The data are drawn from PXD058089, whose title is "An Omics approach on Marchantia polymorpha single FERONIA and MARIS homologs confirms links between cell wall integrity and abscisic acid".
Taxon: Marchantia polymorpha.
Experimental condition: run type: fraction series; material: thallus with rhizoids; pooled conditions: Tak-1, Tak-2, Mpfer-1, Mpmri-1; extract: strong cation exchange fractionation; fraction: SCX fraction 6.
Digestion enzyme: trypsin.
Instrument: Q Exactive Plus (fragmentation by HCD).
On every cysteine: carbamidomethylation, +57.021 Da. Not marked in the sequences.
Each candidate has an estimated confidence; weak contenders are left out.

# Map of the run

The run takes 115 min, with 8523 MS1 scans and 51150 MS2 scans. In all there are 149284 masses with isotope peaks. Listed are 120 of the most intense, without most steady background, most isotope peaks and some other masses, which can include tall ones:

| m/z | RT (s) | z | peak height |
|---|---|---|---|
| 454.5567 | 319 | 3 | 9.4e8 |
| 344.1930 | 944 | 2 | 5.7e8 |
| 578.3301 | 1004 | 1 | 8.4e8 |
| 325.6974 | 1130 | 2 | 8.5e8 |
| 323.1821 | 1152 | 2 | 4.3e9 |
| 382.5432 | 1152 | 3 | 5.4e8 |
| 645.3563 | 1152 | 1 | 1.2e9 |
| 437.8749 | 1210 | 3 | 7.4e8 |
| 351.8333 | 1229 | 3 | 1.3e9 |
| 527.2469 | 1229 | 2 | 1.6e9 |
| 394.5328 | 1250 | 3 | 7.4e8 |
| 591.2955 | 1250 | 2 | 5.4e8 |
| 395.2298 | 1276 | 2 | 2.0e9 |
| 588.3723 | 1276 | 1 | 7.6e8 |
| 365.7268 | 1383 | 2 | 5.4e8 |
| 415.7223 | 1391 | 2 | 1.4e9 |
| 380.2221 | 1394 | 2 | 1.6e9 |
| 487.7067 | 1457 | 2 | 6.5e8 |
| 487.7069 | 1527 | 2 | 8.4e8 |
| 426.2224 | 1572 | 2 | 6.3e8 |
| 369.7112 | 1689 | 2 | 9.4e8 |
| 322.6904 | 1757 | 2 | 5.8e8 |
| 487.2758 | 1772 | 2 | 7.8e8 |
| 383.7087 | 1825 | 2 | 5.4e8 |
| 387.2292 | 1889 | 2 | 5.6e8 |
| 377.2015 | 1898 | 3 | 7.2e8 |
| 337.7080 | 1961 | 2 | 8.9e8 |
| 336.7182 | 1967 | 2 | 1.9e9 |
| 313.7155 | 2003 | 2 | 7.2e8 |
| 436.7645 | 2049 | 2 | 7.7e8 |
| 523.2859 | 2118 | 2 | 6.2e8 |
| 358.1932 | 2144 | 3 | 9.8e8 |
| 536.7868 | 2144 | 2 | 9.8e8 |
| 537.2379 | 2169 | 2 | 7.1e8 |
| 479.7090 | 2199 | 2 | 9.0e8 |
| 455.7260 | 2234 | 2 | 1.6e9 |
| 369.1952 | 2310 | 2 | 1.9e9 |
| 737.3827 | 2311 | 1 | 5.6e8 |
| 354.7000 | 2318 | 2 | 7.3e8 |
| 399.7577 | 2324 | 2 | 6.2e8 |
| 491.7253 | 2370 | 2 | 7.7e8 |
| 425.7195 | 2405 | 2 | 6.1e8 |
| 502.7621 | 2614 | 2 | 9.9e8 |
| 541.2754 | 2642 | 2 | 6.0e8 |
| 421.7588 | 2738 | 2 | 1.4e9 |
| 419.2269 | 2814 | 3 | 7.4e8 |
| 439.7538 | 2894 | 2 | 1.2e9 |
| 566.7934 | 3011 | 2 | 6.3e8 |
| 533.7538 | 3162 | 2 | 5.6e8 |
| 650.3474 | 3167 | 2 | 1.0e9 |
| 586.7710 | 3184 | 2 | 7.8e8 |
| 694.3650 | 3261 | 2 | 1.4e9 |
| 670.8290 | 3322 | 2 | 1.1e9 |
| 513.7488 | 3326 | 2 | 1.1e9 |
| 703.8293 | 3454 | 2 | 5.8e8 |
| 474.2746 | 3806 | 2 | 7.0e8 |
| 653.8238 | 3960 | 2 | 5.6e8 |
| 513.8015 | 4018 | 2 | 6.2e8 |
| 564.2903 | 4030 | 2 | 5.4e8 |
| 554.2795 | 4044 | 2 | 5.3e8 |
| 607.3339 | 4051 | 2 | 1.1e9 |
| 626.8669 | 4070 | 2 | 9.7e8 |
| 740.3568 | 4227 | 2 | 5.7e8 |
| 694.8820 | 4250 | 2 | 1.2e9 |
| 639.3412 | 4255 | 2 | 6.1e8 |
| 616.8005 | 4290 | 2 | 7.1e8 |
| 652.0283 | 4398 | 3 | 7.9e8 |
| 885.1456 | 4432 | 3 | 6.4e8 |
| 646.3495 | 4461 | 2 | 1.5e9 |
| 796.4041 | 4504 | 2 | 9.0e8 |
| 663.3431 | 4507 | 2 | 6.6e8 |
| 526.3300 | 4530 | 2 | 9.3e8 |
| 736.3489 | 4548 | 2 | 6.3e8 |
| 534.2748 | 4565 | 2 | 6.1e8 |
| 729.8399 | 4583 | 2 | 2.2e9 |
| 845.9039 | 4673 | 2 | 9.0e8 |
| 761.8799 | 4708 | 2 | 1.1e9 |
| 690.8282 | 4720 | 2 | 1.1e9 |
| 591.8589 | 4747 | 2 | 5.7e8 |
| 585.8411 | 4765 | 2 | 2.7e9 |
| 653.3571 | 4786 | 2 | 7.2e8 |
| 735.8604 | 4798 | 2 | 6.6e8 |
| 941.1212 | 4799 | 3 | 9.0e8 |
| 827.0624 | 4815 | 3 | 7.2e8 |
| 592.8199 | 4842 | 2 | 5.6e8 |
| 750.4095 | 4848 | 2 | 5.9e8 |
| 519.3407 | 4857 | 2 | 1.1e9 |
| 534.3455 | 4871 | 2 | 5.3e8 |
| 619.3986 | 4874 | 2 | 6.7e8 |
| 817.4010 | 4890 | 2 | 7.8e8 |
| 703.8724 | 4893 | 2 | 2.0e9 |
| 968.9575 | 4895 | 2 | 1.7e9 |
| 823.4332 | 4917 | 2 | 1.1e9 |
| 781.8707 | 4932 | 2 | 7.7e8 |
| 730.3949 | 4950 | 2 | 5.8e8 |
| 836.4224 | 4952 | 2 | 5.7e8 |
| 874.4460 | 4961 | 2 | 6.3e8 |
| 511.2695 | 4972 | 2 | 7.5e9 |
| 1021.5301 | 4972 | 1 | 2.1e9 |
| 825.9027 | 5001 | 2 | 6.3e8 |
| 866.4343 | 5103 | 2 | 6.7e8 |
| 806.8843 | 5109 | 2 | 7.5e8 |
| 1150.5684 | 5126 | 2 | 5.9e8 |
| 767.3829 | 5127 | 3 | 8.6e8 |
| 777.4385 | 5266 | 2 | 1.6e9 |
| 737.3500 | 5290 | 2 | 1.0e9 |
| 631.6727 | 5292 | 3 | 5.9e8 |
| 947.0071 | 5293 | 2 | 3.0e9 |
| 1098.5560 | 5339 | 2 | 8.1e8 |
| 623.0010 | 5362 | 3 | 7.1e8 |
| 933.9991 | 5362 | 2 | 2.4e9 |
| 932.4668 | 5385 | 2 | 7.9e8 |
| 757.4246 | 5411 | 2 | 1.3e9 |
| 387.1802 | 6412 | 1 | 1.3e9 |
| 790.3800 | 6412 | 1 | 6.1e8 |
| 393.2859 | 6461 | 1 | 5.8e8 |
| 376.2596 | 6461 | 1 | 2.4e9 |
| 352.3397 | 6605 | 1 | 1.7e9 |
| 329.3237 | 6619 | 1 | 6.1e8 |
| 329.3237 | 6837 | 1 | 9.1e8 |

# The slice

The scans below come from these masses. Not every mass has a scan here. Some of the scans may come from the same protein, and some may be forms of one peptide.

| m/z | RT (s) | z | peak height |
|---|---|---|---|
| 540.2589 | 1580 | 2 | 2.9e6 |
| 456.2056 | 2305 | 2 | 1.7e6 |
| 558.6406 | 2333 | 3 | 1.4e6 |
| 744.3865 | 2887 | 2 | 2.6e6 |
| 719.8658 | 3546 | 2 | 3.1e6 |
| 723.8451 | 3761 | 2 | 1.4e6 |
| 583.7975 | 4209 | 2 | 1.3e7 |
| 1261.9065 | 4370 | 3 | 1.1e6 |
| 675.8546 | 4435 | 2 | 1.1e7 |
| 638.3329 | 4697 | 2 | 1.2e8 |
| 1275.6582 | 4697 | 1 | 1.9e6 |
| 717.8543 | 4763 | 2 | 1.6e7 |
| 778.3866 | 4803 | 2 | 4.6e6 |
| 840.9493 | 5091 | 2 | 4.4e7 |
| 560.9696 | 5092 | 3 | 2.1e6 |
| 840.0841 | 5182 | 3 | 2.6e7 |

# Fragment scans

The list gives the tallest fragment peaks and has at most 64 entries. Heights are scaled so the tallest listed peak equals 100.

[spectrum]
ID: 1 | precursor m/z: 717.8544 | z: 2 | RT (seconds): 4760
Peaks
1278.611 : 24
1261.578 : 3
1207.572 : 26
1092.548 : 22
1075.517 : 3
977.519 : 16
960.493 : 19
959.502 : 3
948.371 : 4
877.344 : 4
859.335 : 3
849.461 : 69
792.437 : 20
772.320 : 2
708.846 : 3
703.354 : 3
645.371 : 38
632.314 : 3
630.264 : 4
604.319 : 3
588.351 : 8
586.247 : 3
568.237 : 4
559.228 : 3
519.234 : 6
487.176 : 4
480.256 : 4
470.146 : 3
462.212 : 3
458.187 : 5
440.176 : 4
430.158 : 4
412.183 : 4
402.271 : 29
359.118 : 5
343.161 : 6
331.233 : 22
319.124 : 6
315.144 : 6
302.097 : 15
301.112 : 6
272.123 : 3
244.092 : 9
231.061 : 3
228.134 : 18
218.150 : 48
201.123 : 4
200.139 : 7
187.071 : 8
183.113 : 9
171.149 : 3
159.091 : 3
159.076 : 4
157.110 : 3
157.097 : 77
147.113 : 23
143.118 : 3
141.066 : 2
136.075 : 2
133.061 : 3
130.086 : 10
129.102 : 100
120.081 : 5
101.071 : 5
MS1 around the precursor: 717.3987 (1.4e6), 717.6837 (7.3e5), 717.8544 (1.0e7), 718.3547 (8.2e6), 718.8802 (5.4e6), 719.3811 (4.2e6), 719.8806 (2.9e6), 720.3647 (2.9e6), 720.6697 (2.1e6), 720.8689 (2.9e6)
Identified fragments: y(1) (147.113); y(2) (218.150); y(3) (331.233); y(4) (402.271); y(5) (588.351); y(6) (645.371); y(7) (792.437); y(8) (849.461); y(9) (977.519); y(10) (1092.548); y(11) (1207.572); y(12) (1278.611); b(2) (157.097); b(3) (228.134); b(4) (343.161); b(5) (458.187); b(6) (586.247); y(1)-17 (130.086); y(2)-17 (201.123); y(9)-17 (960.493); y(10)-17 (1075.517); y(12)-17 (1261.578); b(5)-18 (440.176); b(6)-18 (568.237); b(8)-18 (772.320); a(2) (129.102); a(3) (200.139); prec-18^2+ (708.846); AD-28 internal (159.076); AD internal (187.071); DD internal (231.061); DQ internal (244.092); DQG internal (301.112); ADD internal (302.097); GWA internal (315.144); DDQ internal (359.118); ADDQ internal (430.158); FGWA internal (462.212); imm. Q (101.071); imm. F (120.081); imm. W (159.091)
Best hit: GVADDQGFGWAIAK
Probability: 99%
Source protein: enoyl-[acyl-carrier-protein] reductase (NADH) (AXG93_1630s1050, A0A176VQK6)

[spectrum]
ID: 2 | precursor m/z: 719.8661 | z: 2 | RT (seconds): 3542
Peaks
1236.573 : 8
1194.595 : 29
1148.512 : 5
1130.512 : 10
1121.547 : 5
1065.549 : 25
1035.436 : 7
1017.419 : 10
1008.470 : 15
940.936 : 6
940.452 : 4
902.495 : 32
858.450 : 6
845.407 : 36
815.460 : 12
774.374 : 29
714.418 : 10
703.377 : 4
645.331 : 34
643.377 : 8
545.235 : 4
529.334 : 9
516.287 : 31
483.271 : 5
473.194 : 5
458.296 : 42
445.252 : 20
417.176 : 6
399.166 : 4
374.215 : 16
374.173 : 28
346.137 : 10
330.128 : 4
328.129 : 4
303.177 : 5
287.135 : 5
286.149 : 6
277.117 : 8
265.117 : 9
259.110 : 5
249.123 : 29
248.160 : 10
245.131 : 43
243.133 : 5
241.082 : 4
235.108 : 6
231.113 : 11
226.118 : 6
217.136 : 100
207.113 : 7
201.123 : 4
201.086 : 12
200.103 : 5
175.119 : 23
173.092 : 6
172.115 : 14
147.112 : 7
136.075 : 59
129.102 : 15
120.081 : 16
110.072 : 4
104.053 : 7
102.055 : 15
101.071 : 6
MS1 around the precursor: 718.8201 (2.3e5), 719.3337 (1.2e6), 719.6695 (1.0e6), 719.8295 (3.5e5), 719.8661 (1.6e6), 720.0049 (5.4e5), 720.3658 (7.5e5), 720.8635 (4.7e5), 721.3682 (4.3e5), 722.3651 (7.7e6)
Identified fragments: y(1) (147.112); y(2) (248.160); y(4) (458.296); y(5) (529.334); y(6) (643.377); y(7) (714.418); y(8) (815.460); y(9) (902.495); y(10) (1065.549); y(11) (1194.595); b(2) (245.131); b(3) (374.173); y(1)-18 (129.102); y(12)-18^2+ (645.331); a(2) (217.136); TA internal (173.092); IE internal (243.133); TAN internal (287.135); imm. E (102.055); imm. M (104.053); imm. Y (136.075)
Best hit: MIEYSTANAPLTK
Probability: 99%
Source protein: enoyl-[acyl-carrier-protein] reductase (NADH) (AXG93_1630s1050, A0A176VQK6)
Another precursor seems to contribute: EFSAQDNKDLYAEEAAAQR [z=3] - y(1) (175.119); b(2) (277.117); y(2) (303.177); y(3) (374.215); y(4) (445.252); y(5) (516.287); y(7) (774.374); y(8) (845.407); y(9) (1008.470); b(9) (1035.436); b(10) (1148.512)

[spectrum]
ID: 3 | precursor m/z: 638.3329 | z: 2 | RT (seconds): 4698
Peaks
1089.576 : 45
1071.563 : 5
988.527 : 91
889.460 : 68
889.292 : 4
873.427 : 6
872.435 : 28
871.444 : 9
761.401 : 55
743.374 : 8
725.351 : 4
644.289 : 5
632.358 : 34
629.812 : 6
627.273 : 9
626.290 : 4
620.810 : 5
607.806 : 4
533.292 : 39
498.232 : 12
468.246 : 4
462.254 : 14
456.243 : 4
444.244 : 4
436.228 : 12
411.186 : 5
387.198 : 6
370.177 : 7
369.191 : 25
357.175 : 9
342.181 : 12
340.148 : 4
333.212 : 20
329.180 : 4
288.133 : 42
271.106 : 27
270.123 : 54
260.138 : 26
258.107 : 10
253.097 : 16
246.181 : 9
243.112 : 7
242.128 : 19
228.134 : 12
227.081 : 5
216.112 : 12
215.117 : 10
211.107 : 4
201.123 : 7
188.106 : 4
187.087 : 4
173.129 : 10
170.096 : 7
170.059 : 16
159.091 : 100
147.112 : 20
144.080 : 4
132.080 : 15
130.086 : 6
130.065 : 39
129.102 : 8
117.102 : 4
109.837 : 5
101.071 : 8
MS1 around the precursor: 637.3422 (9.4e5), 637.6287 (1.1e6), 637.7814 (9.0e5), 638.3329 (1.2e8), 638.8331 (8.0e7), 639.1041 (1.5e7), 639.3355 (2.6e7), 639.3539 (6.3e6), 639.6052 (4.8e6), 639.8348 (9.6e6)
Identified fragments: y(1) (147.112); y(2) (246.181); y(3) (333.212); y(4) (462.254); y(5) (533.292); y(6) (632.358); y(7) (761.401); y(8) (889.460); y(9) (988.527); y(10) (1089.576); b(2) (288.133); b(3) (387.198); b(6) (743.374); y(1)-18 (129.102); y(1)-17 (130.086); y(4)-18 (444.244); y(8)-18 (871.444); y(8)-17 (872.435); y(8)-18^2+ (436.228); y(10)-18 (1071.563); b(2)-18 (270.123); b(3)-18 (369.191); b(4)-17 (498.232); b(5)-18 (626.290); b(5)-17 (627.273); a(2) (260.138); prec-17^2+ (629.812); TV-28 internal (173.129); TV internal (201.123); VQ internal (228.134); QE internal (258.107); TVQ internal (329.180); VQE internal (357.175); VQEV internal (456.243); imm. Q (101.071); imm. W (159.091)
Best hit: WTVQEVAESVK
Probability: 99%
Source protein: enoyl-[acyl-carrier-protein] reductase (NADH) (AXG93_1630s1050, A0A176VQK6)

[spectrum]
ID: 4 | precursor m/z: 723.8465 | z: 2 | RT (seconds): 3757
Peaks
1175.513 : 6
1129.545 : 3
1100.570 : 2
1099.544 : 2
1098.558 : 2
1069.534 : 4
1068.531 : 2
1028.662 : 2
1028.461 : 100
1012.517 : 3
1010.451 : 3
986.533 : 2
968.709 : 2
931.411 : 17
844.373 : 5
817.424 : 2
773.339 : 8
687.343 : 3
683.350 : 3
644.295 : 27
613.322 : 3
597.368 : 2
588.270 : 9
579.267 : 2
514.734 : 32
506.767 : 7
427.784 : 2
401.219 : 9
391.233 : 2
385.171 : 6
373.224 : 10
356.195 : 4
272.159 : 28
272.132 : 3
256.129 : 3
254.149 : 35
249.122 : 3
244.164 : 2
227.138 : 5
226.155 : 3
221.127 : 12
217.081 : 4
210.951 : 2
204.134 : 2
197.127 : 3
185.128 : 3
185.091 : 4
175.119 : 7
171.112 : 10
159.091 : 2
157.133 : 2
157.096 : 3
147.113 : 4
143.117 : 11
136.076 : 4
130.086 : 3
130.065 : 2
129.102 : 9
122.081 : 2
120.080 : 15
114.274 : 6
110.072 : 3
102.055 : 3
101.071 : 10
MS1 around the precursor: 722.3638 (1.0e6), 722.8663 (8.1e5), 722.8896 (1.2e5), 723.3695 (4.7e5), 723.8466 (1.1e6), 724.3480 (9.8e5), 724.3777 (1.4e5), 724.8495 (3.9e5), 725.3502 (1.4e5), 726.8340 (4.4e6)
Identified fragments: y(1) (175.119); y(5) (644.295); y(6) (773.339); y(7) (844.373); y(8) (931.411); y(9) (1028.461); y(9)^2+ (514.734); y(10) (1175.513); y(10)^2+ (588.270); b(2) (171.112); b(3) (272.159); y(9)-18 (1010.451); y(10)-18^2+ (579.267); b(3)-18 (254.149); b(4)-18 (401.219); a(2) (143.117); a(3) (244.164); PS-28 internal (157.096); PS internal (185.091); TF-28 internal (221.127); TF internal (249.122); PSA internal (256.129); PSAE internal (385.171); imm. E (102.055); imm. F (120.080)
Best hit: GLTFPSAEPENER
Probability: 99%
Source protein: Uncharacterized protein (AXG93_3903s1060, A0A176VPN2)

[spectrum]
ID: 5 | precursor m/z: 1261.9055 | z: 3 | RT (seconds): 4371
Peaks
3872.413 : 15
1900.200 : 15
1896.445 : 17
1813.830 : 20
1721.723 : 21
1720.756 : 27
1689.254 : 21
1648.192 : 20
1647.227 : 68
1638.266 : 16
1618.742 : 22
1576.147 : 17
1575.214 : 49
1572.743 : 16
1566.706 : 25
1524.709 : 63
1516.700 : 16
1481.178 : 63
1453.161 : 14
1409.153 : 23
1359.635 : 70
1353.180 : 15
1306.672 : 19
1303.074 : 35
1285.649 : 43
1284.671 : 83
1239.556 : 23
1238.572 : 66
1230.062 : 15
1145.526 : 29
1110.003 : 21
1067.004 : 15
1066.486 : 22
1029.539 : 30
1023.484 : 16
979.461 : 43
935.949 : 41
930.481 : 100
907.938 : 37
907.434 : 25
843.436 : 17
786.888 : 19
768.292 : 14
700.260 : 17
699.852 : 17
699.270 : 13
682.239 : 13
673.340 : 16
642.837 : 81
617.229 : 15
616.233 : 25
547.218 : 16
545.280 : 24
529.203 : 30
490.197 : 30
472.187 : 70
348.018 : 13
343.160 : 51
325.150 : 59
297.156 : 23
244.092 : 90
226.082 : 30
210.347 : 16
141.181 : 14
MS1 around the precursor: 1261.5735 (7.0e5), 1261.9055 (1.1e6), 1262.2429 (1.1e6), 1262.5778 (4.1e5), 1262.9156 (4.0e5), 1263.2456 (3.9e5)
Identified fragments: y(4) (545.280); y(5) (673.340); y(7) (843.436); y(8) (930.481); y(9) (1029.539); y(12) (1284.671); y(12)^2+ (642.837); y(13)^2+ (699.852); y(15) (1572.743); y(15)^2+ (786.888); y(18)^2+ (907.434); y(19)^2+ (935.949); y(20)^2+ (979.461); y(22)^2+ (1066.486); y(23)^2+ (1110.003); y(24)^2+ (1145.526); y(26)^2+ (1238.572); y(27)^2+ (1303.074); y(28)^2+ (1359.635); y(29)^2+ (1409.153); y(31)^2+ (1481.178); y(32)^2+ (1524.709); y(33)^2+ (1575.214); y(34)^2+ (1618.742); y(35)^2+ (1647.227); y(36)^2+ (1720.756); b(2) (244.092); b(3) (343.160); b(4) (490.197); b(5) (547.218); y(26)-17^2+ (1230.062); y(33)-17^2+ (1566.706); y(35)-18^2+ (1638.266); b(2)-18 (226.082); b(3)-18 (325.150); b(4)-18 (472.187); b(5)-18 (529.203); b(6)-18 (616.233); b(6)-17 (617.229); b(18)-17 (1721.723); y(18)^2+ 13C (907.938)
Best hit: ENVM(+15.99)GSTSGSVLEGEASSSSGPGSSSNPSAVSGLQHFNK selected as M+1
Probability: 99%
Source protein: ZFPL1-like U-box domain-containing protein (AXG93_2415s1100, A0A176VVY9)

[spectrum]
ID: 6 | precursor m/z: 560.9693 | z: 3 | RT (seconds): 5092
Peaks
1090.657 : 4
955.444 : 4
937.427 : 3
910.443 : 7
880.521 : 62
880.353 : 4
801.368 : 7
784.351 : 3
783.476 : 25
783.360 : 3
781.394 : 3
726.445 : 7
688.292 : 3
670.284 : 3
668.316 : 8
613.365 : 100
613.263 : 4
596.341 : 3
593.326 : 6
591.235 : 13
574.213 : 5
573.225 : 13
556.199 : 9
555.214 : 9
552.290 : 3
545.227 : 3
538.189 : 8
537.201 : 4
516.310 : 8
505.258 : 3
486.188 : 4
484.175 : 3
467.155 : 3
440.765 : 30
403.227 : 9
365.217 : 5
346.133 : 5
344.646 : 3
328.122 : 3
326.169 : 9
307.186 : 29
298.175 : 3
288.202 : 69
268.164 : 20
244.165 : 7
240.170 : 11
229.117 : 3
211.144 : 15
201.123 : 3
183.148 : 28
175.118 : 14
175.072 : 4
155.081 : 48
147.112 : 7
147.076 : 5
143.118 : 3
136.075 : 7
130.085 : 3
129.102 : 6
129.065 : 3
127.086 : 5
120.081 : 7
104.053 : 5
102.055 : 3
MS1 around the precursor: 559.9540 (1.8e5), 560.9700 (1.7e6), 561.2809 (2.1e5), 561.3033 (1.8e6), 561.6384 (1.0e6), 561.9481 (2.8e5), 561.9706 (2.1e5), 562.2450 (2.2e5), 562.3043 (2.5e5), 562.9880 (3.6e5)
Identified fragments: y(1) (175.118); y(2) (288.202); y(3) (403.227); y(4) (516.310); y(5) (613.365); y(5)^2+ (307.186); y(6) (726.445); y(7) (783.476); y(8) (880.521); y(8)^2+ (440.765); y(10) (1090.657); b(2) (175.072); b(4) (346.133); b(7) (591.235); b(8) (688.292); b(9) (801.368); b(11) (955.444); y(5)-17 (596.341); b(4)-18 (328.122); b(7)-18 (573.225); b(7)-17 (574.213); b(9)-18 (783.360); b(9)-17 (784.351); b(11)-18 (937.427); a(2) (147.076); PG-28 internal (127.086); PG internal (155.081); PL-28 internal (183.148); ID-28 internal (201.123); PL internal (211.144); ID internal (229.117); LPG internal (268.164); PID internal (326.169); PLPG internal (365.217); PGLPID internal (593.326)
Best hit: SSNGSSAPLPGLPIDLR
Probability: 99%
Source protein: enoyl-[acyl-carrier-protein] reductase (NADH) (AXG93_1630s1050, A0A176VQK6)

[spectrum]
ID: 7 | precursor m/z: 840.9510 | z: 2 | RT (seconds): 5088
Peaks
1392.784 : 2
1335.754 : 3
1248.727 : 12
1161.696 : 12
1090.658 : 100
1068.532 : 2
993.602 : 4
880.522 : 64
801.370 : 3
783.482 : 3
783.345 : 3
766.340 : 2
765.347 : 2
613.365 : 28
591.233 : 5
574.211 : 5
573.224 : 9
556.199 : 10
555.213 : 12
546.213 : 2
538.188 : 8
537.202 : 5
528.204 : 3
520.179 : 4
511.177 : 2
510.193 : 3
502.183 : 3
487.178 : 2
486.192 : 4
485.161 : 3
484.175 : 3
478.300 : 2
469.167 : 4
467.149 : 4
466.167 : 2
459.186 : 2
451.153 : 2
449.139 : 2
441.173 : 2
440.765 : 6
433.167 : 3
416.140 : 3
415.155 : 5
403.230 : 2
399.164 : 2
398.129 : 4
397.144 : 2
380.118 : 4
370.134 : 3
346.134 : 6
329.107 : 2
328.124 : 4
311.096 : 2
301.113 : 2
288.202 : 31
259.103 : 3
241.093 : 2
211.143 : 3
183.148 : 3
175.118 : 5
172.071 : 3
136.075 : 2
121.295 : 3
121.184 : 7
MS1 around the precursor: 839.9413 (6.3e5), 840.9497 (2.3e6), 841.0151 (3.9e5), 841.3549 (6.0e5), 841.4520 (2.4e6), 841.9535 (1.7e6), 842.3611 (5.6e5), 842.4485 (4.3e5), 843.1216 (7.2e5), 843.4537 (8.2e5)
The same neutral mass as scan 6, at another charge and at about the same time. Shared peaks include that scan's b(9), y(1), y(2), y(3), y(5), y(8), y(8)^2+ and y(10).
Identified fragments: y(1) (175.118); y(2) (288.202); y(3) (403.230); y(5) (613.365); y(8) (880.522); y(8)^2+ (440.765); y(9) (993.602); y(10) (1090.658); y(11) (1161.696); y(12) (1248.727); y(13) (1335.754); y(14) (1392.784); b(4) (346.134); b(5) (433.167); b(7) (591.233); b(9) (801.370); b(12) (1068.532); b(4)-18 (328.124); b(4)-17 (329.107); b(5)-18 (415.155); b(5)-17 (416.140); b(6)-18 (502.183); b(7)-18 (573.224); b(7)-17 (574.211); NG internal (172.071); PL-28 internal (183.148); PL internal (211.143); SNG-18 internal (241.093); SNG internal (259.103); PLPGL internal (478.300)
Best hit: SSNGSSAPLPGLPIDLR
Probability: 99%
Source protein: enoyl-[acyl-carrier-protein] reductase (NADH) (AXG93_1630s1050, A0A176VQK6)

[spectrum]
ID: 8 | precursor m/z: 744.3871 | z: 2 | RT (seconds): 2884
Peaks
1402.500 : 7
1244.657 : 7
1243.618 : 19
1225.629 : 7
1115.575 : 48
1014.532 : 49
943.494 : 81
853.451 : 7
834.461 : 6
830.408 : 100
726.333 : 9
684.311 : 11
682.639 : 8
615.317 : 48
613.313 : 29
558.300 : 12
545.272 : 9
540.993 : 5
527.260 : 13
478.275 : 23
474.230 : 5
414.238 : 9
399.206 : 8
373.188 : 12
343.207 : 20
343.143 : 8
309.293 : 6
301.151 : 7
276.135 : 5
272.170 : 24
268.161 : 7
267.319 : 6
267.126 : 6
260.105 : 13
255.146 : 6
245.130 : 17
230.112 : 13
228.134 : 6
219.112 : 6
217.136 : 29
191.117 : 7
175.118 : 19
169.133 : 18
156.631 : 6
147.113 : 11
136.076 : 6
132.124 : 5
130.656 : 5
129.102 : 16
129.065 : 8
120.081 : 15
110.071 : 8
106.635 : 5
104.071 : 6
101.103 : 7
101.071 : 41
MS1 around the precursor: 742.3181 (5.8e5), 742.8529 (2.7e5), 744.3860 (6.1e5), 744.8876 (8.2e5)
Identified fragments: y(1) (175.118); y(2) (272.170); y(3) (343.207); y(4) (414.238); y(6) (558.300); y(7) (615.317); y(9) (830.408); y(10) (943.494); y(11) (1014.532); y(12) (1115.575); y(13) (1243.618); b(2) (245.130); b(3) (373.188); b(4) (474.230); b(5) (545.272); y(2)-17 (255.146); y(13)-18 (1225.629); y(13)-18^2+ (613.313); b(5)-18 (527.260); a(2) (217.136); QT internal (230.112); MQ internal (260.105); QTA internal (301.151); imm. Q (101.071)
Best hit: LMQTALSQGGSAAPR
Probability: 99%
Source protein: VWFA domain-containing protein (Mp_4g20620, A0AAF6BC13)

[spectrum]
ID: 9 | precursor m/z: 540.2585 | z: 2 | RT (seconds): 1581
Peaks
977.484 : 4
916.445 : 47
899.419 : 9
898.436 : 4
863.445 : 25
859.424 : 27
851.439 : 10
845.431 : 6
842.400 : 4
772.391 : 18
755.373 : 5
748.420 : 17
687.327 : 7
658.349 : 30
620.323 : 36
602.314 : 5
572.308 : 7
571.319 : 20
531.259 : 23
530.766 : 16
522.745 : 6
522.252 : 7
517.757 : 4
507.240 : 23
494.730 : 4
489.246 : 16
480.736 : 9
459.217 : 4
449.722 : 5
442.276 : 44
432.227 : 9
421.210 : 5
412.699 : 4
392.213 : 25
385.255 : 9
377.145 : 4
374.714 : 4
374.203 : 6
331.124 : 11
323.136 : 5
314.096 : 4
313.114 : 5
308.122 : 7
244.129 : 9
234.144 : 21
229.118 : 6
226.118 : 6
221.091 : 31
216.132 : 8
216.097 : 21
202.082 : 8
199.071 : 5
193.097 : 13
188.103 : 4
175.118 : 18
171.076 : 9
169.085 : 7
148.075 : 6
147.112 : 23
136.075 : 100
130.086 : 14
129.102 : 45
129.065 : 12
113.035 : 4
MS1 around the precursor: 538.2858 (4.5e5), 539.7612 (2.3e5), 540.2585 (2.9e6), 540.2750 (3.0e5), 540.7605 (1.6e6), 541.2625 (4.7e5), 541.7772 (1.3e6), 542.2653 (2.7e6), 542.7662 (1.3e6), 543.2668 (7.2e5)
Identified fragments: y(1) (175.118); y(3) (385.255); y(4) (442.276); y(5) (571.319); y(6) (658.349); y(7) (772.391); y(8) (859.424); y(9) (916.445); b(2) (221.091); b(3) (308.122); y(7)-17 (755.373); y(8)-17 (842.400); y(8)-18^2+ (421.210); y(9)-18 (898.436); y(9)-17 (899.419); y(9)-18^2+ (449.722); a(2) (193.097); SN internal (202.082); NSE-18 internal (313.114); NSE internal (331.124); imm. Y (136.075)
Best hit: YGSNSEGPIR
Probability: 99%
Source protein: isoamylase (Mp_3g08480, A0AAF6AYP2)

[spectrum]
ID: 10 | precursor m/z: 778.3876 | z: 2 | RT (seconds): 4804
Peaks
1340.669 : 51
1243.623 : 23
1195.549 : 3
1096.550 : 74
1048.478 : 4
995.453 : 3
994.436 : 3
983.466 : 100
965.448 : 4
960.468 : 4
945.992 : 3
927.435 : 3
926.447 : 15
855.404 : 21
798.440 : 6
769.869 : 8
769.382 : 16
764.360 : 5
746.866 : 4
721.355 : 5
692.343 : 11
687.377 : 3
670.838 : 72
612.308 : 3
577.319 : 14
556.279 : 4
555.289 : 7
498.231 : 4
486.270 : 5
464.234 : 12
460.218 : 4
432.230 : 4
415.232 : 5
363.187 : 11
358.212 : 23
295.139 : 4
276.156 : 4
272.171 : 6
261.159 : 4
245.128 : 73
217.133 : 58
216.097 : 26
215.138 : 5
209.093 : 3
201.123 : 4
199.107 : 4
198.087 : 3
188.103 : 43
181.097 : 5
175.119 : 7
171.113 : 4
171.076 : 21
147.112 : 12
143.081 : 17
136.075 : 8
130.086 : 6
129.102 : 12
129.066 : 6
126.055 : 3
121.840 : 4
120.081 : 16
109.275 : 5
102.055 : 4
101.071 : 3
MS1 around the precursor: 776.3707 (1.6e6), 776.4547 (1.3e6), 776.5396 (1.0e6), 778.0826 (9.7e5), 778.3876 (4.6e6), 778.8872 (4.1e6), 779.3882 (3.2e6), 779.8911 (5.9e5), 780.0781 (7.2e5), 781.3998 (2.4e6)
Identified fragments: y(1) (147.112); y(2) (276.156); y(3) (363.187); y(4) (464.234); y(5) (577.319); y(6) (692.343); y(7) (855.404); y(8) (926.447); y(9) (983.466); y(10) (1096.550); y(11) (1243.623); y(12) (1340.669); y(12)^2+ (670.838); y(13)^2+ (721.355); b(2) (216.097); b(4) (460.218); y(1)-18 (129.102); y(1)-17 (130.086); y(9)-18 (965.448); b(2)-18 (198.087); b(3)-18 (295.139); b(5)-18 (555.289); b(5)-17 (556.279); b(6)-18 (612.308); a(2) (188.103); prec-18^2+ (769.382); prec-17^2+ (769.869); GA-28 internal (101.071); GA internal (129.066); LG internal (171.113); TP-18 internal (181.097); TP internal (199.107); LT internal (215.138); PF-28 internal (217.133); PF internal (245.128); FL internal (261.159); PFL internal (358.212); PFLG internal (415.232); PFLGA internal (486.270); imm. E (102.055); imm. F (120.081); imm. Y (136.075)
Best hit: NTPFLGAYDLTSEK
Probability: 99%
Source protein: isoamylase (Mp_3g08480, A0AAF6AYP2)

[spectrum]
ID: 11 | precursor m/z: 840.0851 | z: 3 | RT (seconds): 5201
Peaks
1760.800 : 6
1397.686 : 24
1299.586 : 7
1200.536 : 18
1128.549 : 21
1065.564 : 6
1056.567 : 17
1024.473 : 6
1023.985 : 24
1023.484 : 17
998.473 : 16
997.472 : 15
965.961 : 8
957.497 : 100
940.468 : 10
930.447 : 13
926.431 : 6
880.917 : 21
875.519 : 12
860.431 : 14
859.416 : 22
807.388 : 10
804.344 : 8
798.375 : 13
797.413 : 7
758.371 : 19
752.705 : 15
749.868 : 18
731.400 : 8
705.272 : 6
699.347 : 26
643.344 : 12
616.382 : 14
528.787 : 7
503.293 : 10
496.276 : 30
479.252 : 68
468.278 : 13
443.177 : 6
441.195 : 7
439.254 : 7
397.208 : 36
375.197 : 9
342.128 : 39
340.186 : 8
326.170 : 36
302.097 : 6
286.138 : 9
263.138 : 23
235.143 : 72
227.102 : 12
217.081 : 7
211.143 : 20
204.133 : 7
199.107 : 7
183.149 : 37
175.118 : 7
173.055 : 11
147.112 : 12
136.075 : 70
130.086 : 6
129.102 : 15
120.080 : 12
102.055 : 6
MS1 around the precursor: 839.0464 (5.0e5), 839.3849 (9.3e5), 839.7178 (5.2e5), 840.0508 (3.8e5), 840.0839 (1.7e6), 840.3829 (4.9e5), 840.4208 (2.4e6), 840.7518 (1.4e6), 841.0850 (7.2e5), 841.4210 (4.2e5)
Identified fragments: y(1) (147.112); y(3) (375.197); y(4) (503.293); y(6) (731.400); y(8) (957.497); y(8)^2+ (479.252); y(9) (1056.567); y(9)^2+ (528.787); y(12) (1397.686); y(12)^2+ (699.347); y(13)^2+ (749.868); y(14)^2+ (807.388); y(15)^2+ (880.917); y(16)^2+ (930.447); y(17)^2+ (965.961); y(18)^2+ (1023.484); y(20)^2+ (1128.549); y(20)^3+ (752.705); b(2) (263.138); y(1)-18 (129.102); y(1)-17 (130.086); y(8)-17 (940.468); y(14)-18^2+ (798.375); a(2) (235.143); PL-28 internal (183.149); TP internal (199.107); PL internal (211.143); DT internal (217.081); PE internal (227.102); DAV internal (286.138); PLD internal (326.170); PED internal (342.128); PLDA internal (397.208); PEDV internal (441.195); DTPE internal (443.177); PLDAV internal (496.276); PLDAVF internal (643.344); imm. E (102.055); imm. F (120.080); imm. Y (136.075); y(18)^2+ 13C (1023.985)
Best hit: VYPLDAVFDTPEDVPEDIKNNK
Probability: 99%
Source protein: enoyl-[acyl-carrier-protein] reductase (NADH) (AXG93_1630s1050, A0A176VQK6)

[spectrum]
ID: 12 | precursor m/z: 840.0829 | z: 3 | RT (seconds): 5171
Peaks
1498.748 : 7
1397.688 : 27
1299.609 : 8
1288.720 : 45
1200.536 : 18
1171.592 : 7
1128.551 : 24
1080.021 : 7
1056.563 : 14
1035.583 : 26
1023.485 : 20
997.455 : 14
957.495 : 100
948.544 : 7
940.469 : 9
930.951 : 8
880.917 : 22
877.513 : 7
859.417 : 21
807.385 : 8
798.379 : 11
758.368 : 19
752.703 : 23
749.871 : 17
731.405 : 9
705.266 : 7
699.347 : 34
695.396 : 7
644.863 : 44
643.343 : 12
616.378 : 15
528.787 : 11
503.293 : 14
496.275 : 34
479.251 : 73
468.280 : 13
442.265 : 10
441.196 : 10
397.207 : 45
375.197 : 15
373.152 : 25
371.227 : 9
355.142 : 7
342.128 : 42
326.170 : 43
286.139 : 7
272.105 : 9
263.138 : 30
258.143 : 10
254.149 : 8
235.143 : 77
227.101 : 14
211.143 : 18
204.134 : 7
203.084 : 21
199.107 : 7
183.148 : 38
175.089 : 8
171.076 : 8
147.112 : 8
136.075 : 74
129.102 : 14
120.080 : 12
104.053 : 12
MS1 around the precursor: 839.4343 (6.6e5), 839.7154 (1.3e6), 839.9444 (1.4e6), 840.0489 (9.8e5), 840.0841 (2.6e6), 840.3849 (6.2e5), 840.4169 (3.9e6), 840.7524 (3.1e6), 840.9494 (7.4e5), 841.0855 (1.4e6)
The same precursor as scan 11. The peaks in common include that scan's y(12), y(12)^2+, y(13)^2+, y(14)^2+, y(15)^2+, y(18)^2+, y(20)^2+ and y(20)^3+.
Identified fragments: y(1) (147.112); y(3) (375.197); y(4) (503.293); y(5) (616.378); y(6) (731.405); y(8) (957.495); y(8)^2+ (479.251); y(9) (1056.563); y(9)^2+ (528.787); y(10) (1171.592); y(12) (1397.688); y(12)^2+ (699.347); y(13) (1498.748); y(13)^2+ (749.871); y(14)^2+ (807.385); y(15)^2+ (880.917); y(18)^2+ (1023.485); y(19)^2+ (1080.021); y(20)^2+ (1128.551); y(20)^3+ (752.703); b(2) (263.138); y(1)-18 (129.102); y(8)-17 (940.469); y(14)-18^2+ (798.379); a(2) (235.143); PL-28 internal (183.148); TP internal (199.107); PL internal (211.143); PE internal (227.101); DAV internal (286.139); PLD internal (326.170); PED internal (342.128); PLDA internal (397.207); PEDV internal (441.196); PLDAV internal (496.275); PLDAVF internal (643.343); imm. F (120.080); imm. Y (136.075)
Best hit: VYPLDAVFDTPEDVPEDIKNNK
Probability: 99%
Source protein: enoyl-[acyl-carrier-protein] reductase (NADH) (AXG93_1630s1050, A0A176VQK6)

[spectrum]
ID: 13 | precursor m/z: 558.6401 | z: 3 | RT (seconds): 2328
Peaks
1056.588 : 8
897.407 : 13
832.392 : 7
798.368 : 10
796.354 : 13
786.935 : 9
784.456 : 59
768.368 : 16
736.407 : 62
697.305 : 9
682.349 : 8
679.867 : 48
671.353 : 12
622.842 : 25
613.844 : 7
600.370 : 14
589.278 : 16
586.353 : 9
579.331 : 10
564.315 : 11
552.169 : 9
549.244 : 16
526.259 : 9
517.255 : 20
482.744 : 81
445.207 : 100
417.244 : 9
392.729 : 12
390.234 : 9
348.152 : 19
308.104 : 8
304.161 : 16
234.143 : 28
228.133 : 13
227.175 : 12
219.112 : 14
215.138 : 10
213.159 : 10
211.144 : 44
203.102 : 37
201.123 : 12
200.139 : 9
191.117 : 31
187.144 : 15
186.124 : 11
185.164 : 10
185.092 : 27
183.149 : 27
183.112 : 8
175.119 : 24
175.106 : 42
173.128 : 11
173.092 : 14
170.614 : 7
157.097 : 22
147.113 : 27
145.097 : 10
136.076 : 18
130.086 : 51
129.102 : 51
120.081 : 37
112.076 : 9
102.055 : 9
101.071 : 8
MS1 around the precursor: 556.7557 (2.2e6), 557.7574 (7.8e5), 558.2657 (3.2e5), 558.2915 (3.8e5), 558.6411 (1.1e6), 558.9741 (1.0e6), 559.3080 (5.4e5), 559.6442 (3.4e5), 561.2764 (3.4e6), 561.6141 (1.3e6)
Identified fragments: y(1) (147.113); y(2) (234.143); y(4) (390.234); y(6) (600.370); y(8) (784.456); y(8)^2+ (392.729); y(12)^2+ (579.331); y(13)^2+ (622.842); y(14)^2+ (679.867); y(15)^2+ (736.407); y(16)^2+ (786.935); b(2) (203.102); b(5) (517.255); b(14)^2+ (671.353); y(1)-18 (129.102); y(1)-17 (130.086); y(13)-18^2+ (613.844); b(2)-18 (185.092); a(2) (175.106)
Best hit: TTLNSTSGKPSPLGVSK
Probability: 99%
Source protein: isoamylase (Mp_3g08480, A0AAF6AYP2)

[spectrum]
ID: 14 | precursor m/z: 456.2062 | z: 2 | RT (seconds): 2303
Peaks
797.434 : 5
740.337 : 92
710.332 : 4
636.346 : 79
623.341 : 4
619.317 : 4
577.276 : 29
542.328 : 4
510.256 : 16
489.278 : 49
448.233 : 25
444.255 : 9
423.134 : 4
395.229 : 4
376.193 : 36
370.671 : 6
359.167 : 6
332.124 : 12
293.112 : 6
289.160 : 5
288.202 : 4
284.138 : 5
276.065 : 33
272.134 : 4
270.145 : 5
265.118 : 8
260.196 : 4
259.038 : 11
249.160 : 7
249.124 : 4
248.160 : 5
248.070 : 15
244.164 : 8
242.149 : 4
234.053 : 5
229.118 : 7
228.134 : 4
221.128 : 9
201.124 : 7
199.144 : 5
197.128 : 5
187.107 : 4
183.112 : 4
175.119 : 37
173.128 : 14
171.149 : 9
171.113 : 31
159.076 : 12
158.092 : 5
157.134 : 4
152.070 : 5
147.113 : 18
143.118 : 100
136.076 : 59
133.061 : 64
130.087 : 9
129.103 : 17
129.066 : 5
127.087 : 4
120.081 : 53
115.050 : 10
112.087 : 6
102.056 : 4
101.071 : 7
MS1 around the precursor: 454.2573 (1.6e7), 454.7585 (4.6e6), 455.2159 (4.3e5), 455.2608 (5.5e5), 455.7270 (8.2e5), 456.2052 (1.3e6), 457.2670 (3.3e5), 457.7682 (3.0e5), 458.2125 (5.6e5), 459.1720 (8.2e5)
Identified fragments: y(1) (175.119); y(2) (289.160); y(3) (376.193); y(4) (489.278); y(5) (636.346); b(2) (276.065); b(3) (423.134); y(1)-17 (158.092); y(2)-17 (272.134); y(3)-17 (359.167); y(5)-17 (619.317); a(2) (248.070); imm. R-17 (112.087); imm. F (120.081)
Best hit: DCFLSNR
Probability: 99%
Source protein: isoamylase (Mp_3g08480, A0AAF6AYP2)

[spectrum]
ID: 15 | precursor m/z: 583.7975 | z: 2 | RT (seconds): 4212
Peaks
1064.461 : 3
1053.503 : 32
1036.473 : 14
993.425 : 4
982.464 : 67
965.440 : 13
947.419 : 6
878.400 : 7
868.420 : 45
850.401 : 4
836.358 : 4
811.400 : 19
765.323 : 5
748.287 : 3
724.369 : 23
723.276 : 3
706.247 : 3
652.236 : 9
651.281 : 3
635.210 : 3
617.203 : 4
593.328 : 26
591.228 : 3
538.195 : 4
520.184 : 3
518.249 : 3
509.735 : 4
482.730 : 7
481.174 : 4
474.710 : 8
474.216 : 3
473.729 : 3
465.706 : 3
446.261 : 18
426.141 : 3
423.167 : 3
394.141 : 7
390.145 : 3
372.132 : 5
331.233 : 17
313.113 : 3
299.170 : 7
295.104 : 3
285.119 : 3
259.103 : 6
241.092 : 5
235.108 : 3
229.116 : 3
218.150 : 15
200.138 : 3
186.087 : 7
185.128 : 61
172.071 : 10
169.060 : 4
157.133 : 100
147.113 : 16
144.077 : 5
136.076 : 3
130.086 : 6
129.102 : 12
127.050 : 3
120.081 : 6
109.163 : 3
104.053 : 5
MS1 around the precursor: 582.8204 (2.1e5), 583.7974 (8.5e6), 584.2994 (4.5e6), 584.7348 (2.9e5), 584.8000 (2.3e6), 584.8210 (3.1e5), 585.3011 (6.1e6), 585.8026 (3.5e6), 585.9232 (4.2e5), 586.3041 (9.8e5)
Identified fragments: y(1) (147.113); y(2) (218.150); y(3) (331.233); y(4) (446.261); y(5) (593.328); y(6) (724.369); y(7) (811.400); y(8) (868.420); y(9) (982.464); y(10) (1053.503); b(2) (185.128); b(3) (299.170); b(8) (836.358); y(1)-18 (129.102); y(1)-17 (130.086); y(2)-18 (200.138); y(9)-17 (965.440); y(9)-18^2+ (482.730); y(10)-17 (1036.473); y(10)-18^2+ (518.249); a(2) (157.133); NG-28 internal (144.077); NG internal (172.071); AN internal (186.087); DI internal (229.116); NGS-18 internal (241.092); NGS internal (259.103); NGSM internal (390.145); MFD internal (394.141); GSMF internal (423.167); SMFD internal (481.174); imm. M (104.053); imm. F (120.081)
Best hit: LANGSMFDIAK
Probability: 99%
Source protein: enoyl-[acyl-carrier-protein] reductase (NADH) (AXG93_1630s1050, A0A176VQK6)

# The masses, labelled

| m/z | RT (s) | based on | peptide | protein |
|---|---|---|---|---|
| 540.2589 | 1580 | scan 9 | YGSNSEGPIR | isoamylase (A0AAF6AYP2) |
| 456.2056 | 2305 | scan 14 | DCFLSNR | isoamylase (A0AAF6AYP2) |
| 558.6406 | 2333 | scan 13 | TTLNSTSGKPSPLGVSK | isoamylase (A0AAF6AYP2) |
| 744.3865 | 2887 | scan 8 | LMQTALSQGGSAAPR | VWFA domain-containing protein (A0AAF6BC13) |
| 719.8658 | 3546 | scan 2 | MIEYSTANAPLTK | enoyl-[acyl-carrier-protein] reductase (NADH) (A0A176VQK6) |
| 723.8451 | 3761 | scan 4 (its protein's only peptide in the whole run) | GLTFPSAEPENER | Uncharacterized protein (A0A176VPN2) (rests on one peptide) |
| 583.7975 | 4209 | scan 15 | LANGSMFDIAK | enoyl-[acyl-carrier-protein] reductase (NADH) (A0A176VQK6) |
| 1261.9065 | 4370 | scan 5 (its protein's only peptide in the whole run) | ENVM(+15.99)GSTSGSVLEGEASSSSGPGSSSNPSAVSGLQHFNK selected as M+1 | ZFPL1-like U-box domain-containing protein (A0A176VVY9) (rests on one peptide) |
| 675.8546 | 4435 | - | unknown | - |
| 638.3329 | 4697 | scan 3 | WTVQEVAESVK | enoyl-[acyl-carrier-protein] reductase (NADH) (A0A176VQK6) |
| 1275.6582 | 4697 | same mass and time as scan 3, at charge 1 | WTVQEVAESVK | enoyl-[acyl-carrier-protein] reductase (NADH) (A0A176VQK6) |
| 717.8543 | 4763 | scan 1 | GVADDQGFGWAIAK | enoyl-[acyl-carrier-protein] reductase (NADH) (A0A176VQK6) |
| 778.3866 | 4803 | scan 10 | NTPFLGAYDLTSEK | isoamylase (A0AAF6AYP2) |
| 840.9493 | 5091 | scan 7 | SSNGSSAPLPGLPIDLR | enoyl-[acyl-carrier-protein] reductase (NADH) (A0A176VQK6) |
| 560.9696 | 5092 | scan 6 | SSNGSSAPLPGLPIDLR | enoyl-[acyl-carrier-protein] reductase (NADH) (A0A176VQK6) |
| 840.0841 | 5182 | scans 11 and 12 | VYPLDAVFDTPEDVPEDIKNNK | enoyl-[acyl-carrier-protein] reductase (NADH) (A0A176VQK6) |

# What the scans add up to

- Scans 1, 2, 3, 6, 7, 11, 12 and 15: 6 peptides of enoyl-[acyl-carrier-protein] reductase (NADH) (AXG93_1630s1050, A0A176VQK6). These scans cover residues 82-98, 122-135, 171-203, 211-221 and 347-359 of its 412 residues.
- Scans 9, 10, 13 and 14: 4 peptides of isoamylase (Mp_3g08480, A0AAF6AYP2). These scans cover residues 115-131, 239-252, 354-363 and 700-706 of its 802 residues.